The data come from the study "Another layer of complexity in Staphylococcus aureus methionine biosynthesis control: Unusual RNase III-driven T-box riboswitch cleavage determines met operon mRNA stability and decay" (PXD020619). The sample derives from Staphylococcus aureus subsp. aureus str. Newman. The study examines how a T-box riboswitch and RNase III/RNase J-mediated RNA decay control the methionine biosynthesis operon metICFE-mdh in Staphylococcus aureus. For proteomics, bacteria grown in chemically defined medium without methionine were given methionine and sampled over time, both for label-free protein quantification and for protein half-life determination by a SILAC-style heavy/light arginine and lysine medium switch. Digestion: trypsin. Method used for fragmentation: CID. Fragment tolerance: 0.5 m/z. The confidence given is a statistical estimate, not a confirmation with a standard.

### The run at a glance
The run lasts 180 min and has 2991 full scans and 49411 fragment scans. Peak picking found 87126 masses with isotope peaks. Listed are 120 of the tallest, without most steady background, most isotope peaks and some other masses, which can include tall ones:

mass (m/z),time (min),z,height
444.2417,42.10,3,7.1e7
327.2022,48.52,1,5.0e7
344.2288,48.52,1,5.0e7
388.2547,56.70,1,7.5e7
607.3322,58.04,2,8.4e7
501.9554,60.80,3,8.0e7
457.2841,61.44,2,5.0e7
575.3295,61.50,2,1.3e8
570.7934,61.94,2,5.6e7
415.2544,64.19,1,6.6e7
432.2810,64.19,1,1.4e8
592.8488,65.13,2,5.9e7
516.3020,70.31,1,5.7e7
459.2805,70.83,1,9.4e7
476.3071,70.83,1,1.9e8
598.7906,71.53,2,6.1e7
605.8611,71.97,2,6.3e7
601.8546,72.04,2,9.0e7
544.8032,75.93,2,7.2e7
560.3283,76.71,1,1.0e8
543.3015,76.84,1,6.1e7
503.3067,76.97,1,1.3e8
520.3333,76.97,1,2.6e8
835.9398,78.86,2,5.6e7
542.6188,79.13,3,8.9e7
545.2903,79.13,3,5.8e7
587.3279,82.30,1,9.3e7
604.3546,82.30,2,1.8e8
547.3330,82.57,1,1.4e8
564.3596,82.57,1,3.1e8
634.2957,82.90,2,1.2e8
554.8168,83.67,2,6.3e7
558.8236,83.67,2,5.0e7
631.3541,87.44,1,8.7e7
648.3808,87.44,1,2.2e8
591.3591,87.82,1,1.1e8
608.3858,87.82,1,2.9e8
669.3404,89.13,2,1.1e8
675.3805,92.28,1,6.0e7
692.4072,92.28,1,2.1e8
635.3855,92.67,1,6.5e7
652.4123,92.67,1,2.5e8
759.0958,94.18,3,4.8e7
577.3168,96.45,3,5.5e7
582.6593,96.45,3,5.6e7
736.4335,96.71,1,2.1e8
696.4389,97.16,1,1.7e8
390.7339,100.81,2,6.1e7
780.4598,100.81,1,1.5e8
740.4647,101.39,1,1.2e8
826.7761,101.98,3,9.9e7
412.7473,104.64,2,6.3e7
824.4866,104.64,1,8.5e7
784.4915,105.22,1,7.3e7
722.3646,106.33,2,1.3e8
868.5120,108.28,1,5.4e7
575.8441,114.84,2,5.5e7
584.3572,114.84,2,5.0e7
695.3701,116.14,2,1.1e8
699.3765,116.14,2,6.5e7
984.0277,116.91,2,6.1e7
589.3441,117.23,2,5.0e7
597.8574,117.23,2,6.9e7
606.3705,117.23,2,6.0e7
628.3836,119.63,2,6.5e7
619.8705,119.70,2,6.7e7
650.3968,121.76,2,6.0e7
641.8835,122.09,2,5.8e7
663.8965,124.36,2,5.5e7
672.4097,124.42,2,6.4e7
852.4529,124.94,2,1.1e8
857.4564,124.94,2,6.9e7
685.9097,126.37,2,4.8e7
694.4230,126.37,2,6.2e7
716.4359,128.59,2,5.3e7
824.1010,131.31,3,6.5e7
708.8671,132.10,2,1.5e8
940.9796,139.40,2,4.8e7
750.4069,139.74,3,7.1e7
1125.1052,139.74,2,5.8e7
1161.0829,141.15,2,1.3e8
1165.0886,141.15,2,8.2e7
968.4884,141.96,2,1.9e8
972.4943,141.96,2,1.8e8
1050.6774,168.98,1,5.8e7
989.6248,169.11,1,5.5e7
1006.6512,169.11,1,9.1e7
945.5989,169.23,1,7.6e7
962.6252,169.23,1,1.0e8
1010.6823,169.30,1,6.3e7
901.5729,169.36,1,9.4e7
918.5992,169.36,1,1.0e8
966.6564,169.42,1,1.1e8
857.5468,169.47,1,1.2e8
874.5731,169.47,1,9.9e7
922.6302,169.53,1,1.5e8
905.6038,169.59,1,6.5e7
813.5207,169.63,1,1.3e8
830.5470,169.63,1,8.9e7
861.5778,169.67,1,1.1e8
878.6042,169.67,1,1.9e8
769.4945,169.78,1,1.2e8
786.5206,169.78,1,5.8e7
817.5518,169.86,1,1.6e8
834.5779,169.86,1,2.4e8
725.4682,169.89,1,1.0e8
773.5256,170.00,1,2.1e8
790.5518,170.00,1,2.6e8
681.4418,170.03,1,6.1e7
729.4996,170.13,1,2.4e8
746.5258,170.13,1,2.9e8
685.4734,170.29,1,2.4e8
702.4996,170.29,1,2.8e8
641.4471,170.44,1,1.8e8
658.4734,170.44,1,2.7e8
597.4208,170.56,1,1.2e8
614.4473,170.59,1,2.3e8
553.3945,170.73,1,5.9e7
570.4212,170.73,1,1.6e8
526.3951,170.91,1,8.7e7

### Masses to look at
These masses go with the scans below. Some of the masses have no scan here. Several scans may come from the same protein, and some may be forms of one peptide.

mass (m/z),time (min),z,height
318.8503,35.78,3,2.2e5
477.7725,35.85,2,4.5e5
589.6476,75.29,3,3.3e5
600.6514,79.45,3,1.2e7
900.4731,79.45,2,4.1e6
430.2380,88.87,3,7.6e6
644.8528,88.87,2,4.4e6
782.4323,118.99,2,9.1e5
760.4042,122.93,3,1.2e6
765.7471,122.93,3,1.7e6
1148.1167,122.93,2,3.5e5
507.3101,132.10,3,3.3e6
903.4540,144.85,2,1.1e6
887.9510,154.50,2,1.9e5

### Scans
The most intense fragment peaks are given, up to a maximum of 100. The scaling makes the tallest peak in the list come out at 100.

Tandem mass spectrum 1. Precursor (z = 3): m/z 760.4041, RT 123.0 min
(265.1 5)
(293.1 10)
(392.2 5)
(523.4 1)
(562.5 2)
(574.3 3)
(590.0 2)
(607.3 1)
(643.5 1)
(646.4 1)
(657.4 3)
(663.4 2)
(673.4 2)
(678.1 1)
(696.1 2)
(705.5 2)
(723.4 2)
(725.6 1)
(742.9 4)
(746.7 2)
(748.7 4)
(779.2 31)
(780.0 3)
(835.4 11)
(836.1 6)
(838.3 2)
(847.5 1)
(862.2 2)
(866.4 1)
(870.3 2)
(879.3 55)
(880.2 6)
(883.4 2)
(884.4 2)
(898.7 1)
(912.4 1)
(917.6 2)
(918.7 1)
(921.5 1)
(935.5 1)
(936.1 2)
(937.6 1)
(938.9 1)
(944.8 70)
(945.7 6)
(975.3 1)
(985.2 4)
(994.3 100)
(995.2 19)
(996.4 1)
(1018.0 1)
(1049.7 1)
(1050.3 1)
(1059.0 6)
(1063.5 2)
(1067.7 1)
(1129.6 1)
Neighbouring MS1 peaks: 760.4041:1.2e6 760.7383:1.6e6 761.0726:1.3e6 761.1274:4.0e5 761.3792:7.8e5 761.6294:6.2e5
Fragment assignments:
- y14++, 779.2
- y15++, 835.4
- y16++, 879.3
- y17++, 944.8
- y18++, 994.3
- b2, 293.1
- b3, 392.2
- b10++, 574.3
- y18-H2O++, 985.2
- b6-H2O, 705.5
- a2, 265.1
Candidate peptides:
1. YEVMSIPTLIVFKDGQPVDK (confidence 90%)

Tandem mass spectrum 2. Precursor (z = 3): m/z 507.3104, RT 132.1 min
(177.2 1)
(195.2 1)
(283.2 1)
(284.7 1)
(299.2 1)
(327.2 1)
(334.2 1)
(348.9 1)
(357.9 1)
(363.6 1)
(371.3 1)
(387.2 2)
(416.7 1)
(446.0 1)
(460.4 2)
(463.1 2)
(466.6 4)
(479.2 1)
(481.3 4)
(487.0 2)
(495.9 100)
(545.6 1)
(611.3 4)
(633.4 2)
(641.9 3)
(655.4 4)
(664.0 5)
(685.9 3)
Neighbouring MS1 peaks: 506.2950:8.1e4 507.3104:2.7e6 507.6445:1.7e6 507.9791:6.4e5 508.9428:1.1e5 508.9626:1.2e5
Fragment assignments: no ion series assigned
Candidate peptides: unidentified

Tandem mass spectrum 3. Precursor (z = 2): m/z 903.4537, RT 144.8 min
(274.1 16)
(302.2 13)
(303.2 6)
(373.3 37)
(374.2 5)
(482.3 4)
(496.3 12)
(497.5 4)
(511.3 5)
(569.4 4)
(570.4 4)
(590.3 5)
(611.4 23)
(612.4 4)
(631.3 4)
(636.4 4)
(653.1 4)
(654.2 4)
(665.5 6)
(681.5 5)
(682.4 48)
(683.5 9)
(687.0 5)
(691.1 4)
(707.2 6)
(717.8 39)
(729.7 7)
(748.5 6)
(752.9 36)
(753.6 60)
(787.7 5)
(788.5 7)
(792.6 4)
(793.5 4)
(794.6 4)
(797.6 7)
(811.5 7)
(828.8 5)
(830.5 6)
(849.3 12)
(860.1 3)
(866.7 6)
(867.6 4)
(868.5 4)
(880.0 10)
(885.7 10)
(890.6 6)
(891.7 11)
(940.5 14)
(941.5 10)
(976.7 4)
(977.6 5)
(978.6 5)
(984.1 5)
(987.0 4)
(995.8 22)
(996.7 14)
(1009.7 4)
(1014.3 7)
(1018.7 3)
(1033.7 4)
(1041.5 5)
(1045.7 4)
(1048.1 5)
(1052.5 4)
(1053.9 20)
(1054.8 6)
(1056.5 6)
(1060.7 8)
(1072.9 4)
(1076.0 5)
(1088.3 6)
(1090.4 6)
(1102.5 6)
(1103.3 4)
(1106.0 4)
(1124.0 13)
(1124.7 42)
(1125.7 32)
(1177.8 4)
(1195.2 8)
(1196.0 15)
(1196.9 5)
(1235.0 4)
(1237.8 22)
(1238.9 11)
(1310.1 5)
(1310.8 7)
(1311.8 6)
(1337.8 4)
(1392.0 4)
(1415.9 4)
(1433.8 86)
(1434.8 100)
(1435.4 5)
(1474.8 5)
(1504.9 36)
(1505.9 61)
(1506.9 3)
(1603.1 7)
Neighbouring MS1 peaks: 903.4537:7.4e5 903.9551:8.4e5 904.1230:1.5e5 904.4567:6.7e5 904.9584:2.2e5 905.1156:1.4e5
Fragment assignments:
- y4, 496.3
- y5, 611.4
- y7, 753.6
- y8, 866.7
- y9, 995.8
- y11, 1237.8
- y13, 1433.8
- y13++, 717.8
- y14, 1504.9
- y14++, 752.9
- b2, 302.2
- b3, 373.3
- b5, 569.4
- b7, 811.5
- b8, 940.5
- b9, 1053.9
- b11, 1196.0
- b12, 1310.8
- b14, 1603.1
- y9-H2O, 977.6
- y13-H2O, 1415.9
- b7-H2O, 793.5
- b11-H2O, 1177.8
- a2, 274.1
- y6 or b6, 682.4
- y10 or b10, 1124.7
- b3 M+1, 374.2
- y4 M+1, 497.5
- y5 M+1, 612.4
- y8 M+1, 867.6
- b8 M+1, 941.5
- y9 M+1, 996.7
- b9 M+1, 1054.8
- b11 M+1, 1196.9
- y11 M+1, 1238.9
- b12 M+1, 1311.8
Candidate peptides:
1. [Carbamidomethyl]-MIAPVLEELAADYEGK (confidence 75%)

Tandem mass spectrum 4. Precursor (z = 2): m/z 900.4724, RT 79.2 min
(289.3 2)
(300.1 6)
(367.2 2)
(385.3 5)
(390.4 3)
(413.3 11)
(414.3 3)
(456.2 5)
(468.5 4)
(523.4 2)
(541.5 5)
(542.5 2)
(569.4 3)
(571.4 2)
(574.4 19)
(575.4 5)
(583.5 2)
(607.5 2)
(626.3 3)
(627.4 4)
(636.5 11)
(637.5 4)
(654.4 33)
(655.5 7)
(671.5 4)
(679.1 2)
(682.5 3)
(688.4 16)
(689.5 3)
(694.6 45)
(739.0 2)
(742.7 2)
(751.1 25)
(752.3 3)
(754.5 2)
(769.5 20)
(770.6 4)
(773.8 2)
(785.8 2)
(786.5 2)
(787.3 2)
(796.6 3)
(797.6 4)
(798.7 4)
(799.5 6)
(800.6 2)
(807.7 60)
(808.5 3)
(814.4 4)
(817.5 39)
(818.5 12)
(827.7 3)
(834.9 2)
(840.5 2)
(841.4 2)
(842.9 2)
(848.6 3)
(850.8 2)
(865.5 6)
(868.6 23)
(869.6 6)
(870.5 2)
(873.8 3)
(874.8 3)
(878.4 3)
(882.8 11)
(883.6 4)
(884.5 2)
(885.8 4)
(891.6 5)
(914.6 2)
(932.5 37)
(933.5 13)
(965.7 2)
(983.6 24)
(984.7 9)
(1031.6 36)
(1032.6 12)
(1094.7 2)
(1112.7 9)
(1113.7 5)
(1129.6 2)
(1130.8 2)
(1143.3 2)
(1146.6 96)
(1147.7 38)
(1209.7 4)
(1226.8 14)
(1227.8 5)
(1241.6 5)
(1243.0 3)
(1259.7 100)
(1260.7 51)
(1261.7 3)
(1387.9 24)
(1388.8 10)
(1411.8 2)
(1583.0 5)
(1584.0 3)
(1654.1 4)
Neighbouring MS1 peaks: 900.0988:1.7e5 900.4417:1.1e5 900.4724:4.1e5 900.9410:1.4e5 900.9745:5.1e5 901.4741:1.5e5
Fragment assignments:
- y3, 289.3
- y4, 390.4
- y6, 574.4
- y7, 688.4
- y8, 817.5
- y9, 932.5
- y10, 1031.6
- y11, 1146.6
- y12, 1259.7
- y13, 1387.9
- y13++, 694.6
- y14++, 751.1
- y15++, 807.7
- b4, 413.3
- b5, 541.5
- b6, 654.4
- b7, 769.5
- b8, 868.6
- b9, 983.6
- b10, 1112.7
- b11, 1226.8
- b15, 1583.0
- b16, 1654.1
- y7-NH3, 671.5
- y8-H2O, 799.5
- y11-NH3, 1129.6
- y12-H2O, 1241.6
- b5-H2O, 523.4
- b6-H2O, 636.5
- b9-H2O, 965.7
- b10-H2O, 1094.7
- b11-NH3, 1209.7
- a4, 385.3
- p-H2O++, 891.6
- b4 M+1, 414.3
- y6 M+1, 575.4
- b6 M+1, 655.5
- y7 M+1, 689.5
- b7 M+1, 770.6
- y8 M+1, 818.5
- b8 M+1, 869.6
- y9 M+1, 933.5
- b9 M+1, 984.7
- y10 M+1, 1032.6
- b10 M+1, 1113.7
- y11 M+1, 1147.7
- b11 M+1, 1227.8
- y12 M+1, 1260.7
- y13 M+1, 1388.8
- b15 M+1, 1584.0
Candidate peptides:
1. ADILKLDVDENPSTAAK (confidence 99%)

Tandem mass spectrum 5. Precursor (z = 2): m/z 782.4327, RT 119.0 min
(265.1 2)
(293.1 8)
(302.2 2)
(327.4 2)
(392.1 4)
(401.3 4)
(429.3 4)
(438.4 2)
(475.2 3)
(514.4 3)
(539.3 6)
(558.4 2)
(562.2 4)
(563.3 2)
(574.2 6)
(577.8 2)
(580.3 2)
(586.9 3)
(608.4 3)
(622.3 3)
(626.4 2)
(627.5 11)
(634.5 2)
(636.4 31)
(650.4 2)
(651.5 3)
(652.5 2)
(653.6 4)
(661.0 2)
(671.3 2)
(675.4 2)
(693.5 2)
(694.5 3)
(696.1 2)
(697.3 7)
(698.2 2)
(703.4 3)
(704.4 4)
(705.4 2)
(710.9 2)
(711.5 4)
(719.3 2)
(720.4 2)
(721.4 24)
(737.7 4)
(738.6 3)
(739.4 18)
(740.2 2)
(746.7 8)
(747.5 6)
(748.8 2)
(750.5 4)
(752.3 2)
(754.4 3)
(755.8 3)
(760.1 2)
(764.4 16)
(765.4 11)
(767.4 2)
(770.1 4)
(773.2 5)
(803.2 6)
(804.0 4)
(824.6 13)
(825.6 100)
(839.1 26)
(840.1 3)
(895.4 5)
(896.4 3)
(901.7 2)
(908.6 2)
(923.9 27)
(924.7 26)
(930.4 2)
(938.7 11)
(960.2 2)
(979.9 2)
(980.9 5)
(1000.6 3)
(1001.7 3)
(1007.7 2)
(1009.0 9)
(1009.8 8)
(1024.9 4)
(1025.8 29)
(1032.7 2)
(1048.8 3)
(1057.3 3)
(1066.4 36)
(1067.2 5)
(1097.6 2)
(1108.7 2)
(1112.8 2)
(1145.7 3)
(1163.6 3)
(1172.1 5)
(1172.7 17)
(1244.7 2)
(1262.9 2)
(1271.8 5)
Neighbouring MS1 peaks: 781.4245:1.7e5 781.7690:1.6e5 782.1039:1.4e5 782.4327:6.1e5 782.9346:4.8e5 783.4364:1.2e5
Fragment assignments:
- y2, 302.2
- y3, 401.3
- y4, 514.4
- y5, 627.5
- y7, 825.6
- y8, 938.7
- y9, 1025.8
- y10, 1172.7
- y11, 1271.8
- y11++, 636.4
- b2, 293.1
- b4, 539.3
- b5, 626.4
- b6, 739.4
- b10, 1163.6
- y6-NH3, 711.5
- y9-H2O, 1007.7
- b5-H2O, 608.4
- b6-H2O, 721.4
- b10-H2O, 1145.7
- b11-H2O, 1244.7
- a2, 265.1
Candidate peptides:
1. YEVM[Oxidation]SIPTLIVFK[Label:13C(6)15N(2)] (confidence 99%)

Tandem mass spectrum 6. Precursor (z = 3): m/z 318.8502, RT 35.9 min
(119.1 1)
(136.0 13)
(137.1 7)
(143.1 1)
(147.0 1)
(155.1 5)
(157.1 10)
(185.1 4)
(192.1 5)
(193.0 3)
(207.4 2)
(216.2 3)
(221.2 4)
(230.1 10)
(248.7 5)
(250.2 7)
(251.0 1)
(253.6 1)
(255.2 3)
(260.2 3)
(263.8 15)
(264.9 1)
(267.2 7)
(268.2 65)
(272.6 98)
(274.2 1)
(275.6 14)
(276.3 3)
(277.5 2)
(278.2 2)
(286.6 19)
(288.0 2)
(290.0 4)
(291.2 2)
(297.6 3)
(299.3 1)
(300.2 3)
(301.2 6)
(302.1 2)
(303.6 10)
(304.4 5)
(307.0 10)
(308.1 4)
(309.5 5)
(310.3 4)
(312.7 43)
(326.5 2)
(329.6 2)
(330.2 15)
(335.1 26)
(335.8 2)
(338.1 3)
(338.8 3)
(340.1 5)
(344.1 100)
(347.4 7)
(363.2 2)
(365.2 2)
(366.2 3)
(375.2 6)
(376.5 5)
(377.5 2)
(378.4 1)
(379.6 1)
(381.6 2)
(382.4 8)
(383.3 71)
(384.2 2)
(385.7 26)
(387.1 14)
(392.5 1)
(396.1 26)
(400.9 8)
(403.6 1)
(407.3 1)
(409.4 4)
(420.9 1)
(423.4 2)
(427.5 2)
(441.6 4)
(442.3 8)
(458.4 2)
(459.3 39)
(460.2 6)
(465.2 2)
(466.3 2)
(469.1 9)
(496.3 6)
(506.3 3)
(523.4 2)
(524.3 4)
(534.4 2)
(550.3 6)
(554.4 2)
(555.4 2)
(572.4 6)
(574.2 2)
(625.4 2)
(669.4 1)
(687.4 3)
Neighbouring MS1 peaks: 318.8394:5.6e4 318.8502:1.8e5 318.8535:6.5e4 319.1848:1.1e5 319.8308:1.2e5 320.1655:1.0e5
Fragment assignments:
- y1, 155.1
- y2, 268.2
- y3, 383.3
- y4, 496.3
- y6++, 396.1
- b2, 330.2
- b3, 459.3
- b3++, 230.1
- b4, 572.4
- b4++, 286.6
- b5, 687.4
- b5++, 344.1
- b5-H2O++, 335.1
- imm Y, 136.0
- y3 M+1, 384.2
- b3 M+1, 460.2
Candidate peptides:
1. YR[Label:13C(6)15N(4)]ELDLK[Label:13C(6)15N(2)] (confidence 95%)

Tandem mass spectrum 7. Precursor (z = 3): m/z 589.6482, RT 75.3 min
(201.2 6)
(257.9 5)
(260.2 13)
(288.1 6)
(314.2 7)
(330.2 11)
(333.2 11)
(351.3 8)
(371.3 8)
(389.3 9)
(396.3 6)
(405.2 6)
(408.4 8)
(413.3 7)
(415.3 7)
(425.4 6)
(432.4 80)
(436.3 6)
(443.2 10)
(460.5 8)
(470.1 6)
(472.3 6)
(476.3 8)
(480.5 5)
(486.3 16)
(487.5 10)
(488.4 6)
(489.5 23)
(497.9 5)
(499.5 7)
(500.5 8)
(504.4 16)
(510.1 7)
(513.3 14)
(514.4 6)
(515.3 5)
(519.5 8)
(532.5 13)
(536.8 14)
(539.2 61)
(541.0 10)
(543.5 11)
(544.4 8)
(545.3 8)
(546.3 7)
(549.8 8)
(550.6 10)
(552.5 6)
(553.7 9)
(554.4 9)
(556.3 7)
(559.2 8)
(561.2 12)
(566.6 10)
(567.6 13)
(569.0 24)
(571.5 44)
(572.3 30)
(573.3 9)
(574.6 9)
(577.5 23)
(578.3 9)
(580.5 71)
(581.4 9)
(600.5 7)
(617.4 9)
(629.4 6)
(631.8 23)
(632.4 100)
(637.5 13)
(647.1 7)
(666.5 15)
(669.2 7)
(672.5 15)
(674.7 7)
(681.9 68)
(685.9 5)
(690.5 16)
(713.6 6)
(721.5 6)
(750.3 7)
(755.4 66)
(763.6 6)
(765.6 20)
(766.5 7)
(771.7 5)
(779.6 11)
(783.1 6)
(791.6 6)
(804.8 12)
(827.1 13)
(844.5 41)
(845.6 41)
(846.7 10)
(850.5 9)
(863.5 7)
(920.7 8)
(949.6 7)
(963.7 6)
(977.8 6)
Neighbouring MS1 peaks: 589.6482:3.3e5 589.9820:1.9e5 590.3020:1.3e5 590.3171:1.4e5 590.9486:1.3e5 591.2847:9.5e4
Fragment assignments:
- y2, 351.3
- y8, 863.5
- y8++, 432.4
- y10++, 539.2
- y12++, 632.4
- y13++, 681.9
- y14++, 755.4
- y15++, 804.8
- b4, 405.2
- b5, 504.4
- b7, 690.5
- y2-H2O, 333.2
- b5-H2O, 486.3
Candidate peptides:
1. GTVFVSVVDPGVGSDR[Label:13C(6)15N(4)]R[Label:13C(6)15N(4)] (confidence 99%)

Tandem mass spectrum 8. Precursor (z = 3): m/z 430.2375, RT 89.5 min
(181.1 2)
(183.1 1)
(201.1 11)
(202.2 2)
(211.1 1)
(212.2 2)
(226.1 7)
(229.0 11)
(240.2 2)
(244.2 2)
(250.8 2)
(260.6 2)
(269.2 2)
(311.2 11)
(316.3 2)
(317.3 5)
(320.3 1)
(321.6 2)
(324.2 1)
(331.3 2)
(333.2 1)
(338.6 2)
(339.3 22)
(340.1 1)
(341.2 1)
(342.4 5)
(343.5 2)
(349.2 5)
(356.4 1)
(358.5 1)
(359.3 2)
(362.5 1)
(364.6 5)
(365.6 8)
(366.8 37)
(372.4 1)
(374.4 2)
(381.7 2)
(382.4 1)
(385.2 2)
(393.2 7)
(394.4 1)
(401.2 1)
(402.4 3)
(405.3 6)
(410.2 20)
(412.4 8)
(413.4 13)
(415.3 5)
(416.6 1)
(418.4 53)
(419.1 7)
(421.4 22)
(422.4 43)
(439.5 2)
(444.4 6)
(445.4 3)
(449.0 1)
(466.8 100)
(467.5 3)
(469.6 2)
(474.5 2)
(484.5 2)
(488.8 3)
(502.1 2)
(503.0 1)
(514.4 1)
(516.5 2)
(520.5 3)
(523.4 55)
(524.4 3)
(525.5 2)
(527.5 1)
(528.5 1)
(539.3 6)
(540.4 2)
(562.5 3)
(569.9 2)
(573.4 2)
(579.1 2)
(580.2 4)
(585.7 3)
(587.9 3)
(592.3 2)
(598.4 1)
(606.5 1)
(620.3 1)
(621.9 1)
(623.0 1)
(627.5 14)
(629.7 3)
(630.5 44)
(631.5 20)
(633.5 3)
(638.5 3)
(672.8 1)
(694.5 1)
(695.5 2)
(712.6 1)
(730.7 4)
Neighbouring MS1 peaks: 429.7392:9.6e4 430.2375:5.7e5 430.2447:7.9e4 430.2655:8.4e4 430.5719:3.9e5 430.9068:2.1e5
Fragment assignments:
- y3, 405.3
- y5, 633.5
- y5++, 317.3
- y6++, 366.8
- y8++, 466.8
- y9++, 523.4
- y7-H2O++, 422.4
- b2-H2O, 226.1
- b3-H2O, 339.3
- b4-H2O, 410.2
Candidate peptides:
1. ENLAEVLDK[Label:13C(6)15N(2)]HL (confidence 99%)

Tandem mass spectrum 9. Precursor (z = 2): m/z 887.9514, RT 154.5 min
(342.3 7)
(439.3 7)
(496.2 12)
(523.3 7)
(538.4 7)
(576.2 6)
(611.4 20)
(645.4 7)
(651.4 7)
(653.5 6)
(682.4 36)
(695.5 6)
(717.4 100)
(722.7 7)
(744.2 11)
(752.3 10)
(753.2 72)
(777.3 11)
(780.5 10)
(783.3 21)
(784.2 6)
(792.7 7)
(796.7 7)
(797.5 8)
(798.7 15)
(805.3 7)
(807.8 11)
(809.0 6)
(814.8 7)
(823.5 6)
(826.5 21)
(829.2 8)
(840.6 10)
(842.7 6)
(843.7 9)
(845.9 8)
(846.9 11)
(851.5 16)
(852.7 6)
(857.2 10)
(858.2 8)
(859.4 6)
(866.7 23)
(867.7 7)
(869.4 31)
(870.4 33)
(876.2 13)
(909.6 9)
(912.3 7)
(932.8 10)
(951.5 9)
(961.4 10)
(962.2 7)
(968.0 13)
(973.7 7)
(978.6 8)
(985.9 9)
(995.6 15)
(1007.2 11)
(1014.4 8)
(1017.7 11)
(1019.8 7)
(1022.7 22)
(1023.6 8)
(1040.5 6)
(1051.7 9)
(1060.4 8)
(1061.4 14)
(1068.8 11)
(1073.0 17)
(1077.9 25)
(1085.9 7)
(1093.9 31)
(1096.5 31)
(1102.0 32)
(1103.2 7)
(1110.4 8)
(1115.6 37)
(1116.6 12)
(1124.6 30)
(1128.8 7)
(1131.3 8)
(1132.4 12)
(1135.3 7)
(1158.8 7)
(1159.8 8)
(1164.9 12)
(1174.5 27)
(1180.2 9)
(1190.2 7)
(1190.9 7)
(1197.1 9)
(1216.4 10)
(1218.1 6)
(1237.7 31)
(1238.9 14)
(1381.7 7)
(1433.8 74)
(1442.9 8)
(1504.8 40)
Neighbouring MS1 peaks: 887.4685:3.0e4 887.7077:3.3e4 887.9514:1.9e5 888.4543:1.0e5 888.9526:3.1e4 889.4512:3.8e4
Fragment assignments:
- y4, 496.2
- y5, 611.4
- y6, 682.4
- y8, 866.7
- y9, 995.6
- y10, 1124.6
- y11, 1237.7
- y13, 1433.8
- y13++, 717.4
- y14, 1504.8
- y14++, 753.2
- b3, 342.3
- b4, 439.3
- b5, 538.4
- b6, 651.4
- b7, 780.5
- b8, 909.6
- b9, 1022.7
- b10, 1093.9
- b11, 1164.9
- b13, 1442.9
- y9-NH3, 978.6
- y8 M+1, 867.7
- b9 M+1, 1023.6
Candidate peptides:
1. [Delta:H(2)C(2)]-MIAPVLEELAADYEGK (confidence 85%)

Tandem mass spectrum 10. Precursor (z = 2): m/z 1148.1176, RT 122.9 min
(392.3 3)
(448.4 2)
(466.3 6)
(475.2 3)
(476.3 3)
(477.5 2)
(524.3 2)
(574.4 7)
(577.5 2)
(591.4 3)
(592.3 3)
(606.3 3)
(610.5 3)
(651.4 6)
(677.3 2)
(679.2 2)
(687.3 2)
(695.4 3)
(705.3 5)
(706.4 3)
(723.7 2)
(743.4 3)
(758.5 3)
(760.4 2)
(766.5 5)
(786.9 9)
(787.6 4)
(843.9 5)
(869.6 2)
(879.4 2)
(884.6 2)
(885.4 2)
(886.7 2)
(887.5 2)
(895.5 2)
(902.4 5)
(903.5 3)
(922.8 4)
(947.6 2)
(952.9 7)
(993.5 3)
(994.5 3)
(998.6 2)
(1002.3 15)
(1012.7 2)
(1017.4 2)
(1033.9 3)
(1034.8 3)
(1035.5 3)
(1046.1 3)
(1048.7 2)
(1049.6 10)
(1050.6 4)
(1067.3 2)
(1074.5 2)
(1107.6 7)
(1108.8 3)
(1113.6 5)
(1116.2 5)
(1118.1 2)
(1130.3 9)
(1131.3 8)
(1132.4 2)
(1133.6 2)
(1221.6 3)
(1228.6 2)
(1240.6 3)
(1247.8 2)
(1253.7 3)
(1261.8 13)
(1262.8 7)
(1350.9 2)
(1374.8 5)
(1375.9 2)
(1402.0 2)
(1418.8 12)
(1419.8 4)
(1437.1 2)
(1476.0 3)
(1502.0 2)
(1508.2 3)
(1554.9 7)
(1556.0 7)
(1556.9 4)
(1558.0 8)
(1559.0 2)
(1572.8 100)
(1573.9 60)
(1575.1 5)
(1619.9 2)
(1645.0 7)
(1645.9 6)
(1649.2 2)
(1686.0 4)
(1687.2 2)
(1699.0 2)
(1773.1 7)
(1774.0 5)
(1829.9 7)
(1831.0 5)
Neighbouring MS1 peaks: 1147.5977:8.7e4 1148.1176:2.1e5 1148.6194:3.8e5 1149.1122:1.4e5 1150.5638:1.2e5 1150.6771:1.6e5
Compared with scan 1, the neutral mass is about 16.03 Da heavier. Recurring here: that scan's b3. Moved by the same mass, divided by the ion's charge: that scan's y14++ to 786.9, y18++ to 1002.3.
Fragment assignments:
- y4, 466.3
- y6, 651.4
- y7, 766.5
- y8, 902.4
- y9, 1049.6
- y11, 1261.8
- y12, 1374.8
- y13, 1476.0
- y14, 1572.8
- y14++, 786.9
- y15, 1686.0
- y16, 1773.1
- y18++, 1002.3
- b3, 392.3
- b5, 610.5
- b14, 1645.0
- b16, 1829.9
- y8-NH3, 885.4
- y14-H2O, 1554.9
- b5-H2O, 592.3
- b6-H2O, 705.3
- a6, 695.4
- y9 M+1, 1050.6
- y11 M+1, 1262.8
- y14 M+1, 1573.9
- b14 M+1, 1645.9
- y15 M+1, 1687.2
- y16 M+1, 1774.0
- b16 M+1, 1831.0
Candidate peptides:
1. YEVMSIPTLIVFK[Label:13C(6)15N(2)]DGQPVDK[Label:13C(6)15N(2)] (confidence 99%)

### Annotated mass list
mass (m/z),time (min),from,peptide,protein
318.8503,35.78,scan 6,YR[Label:13C(6)15N(4)]ELDLK[Label:13C(6)15N(2)],Uncharacterized protein (A0A0H3KF92)
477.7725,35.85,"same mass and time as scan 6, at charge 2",YR[Label:13C(6)15N(4)]ELDLK[Label:13C(6)15N(2)],Uncharacterized protein (A0A0H3KF92)
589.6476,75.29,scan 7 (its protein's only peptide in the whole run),GTVFVSVVDPGVGSDR[Label:13C(6)15N(4)]R[Label:13C(6)15N(4)],Uncharacterized protein (A0A0H3KAS3) (rests on one peptide)
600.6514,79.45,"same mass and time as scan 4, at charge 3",ADILKLDVDENPSTAAK,trxA
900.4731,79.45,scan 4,ADILKLDVDENPSTAAK,trxA
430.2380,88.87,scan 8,ENLAEVLDK[Label:13C(6)15N(2)]HL,trxA
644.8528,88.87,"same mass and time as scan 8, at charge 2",ENLAEVLDK[Label:13C(6)15N(2)]HL,trxA
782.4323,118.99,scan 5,YEVM[Oxidation]SIPTLIVFK[Label:13C(6)15N(2)],trxA
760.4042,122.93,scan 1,YEVMSIPTLIVFKDGQPVDK,trxA
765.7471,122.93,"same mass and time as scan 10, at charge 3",YEVMSIPTLIVFK[Label:13C(6)15N(2)]DGQPVDK[Label:13C(6)15N(2)],trxA
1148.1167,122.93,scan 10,YEVMSIPTLIVFK[Label:13C(6)15N(2)]DGQPVDK[Label:13C(6)15N(2)],trxA
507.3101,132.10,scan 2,unknown,-
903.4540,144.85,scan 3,[Carbamidomethyl]-MIAPVLEELAADYEGK (uncertain),"trxA, if the peptide is right"
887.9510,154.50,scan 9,[Delta:H(2)C(2)]-MIAPVLEELAADYEGK,trxA

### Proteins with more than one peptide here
- Scans 1, 4, 5, 8, 9 and 10: 5 peptides of Thioredoxin (trxA, P0A0K6). These scans cover residues 34-86 and 94-104 of its 104 residues. Scan 3 may belong here too.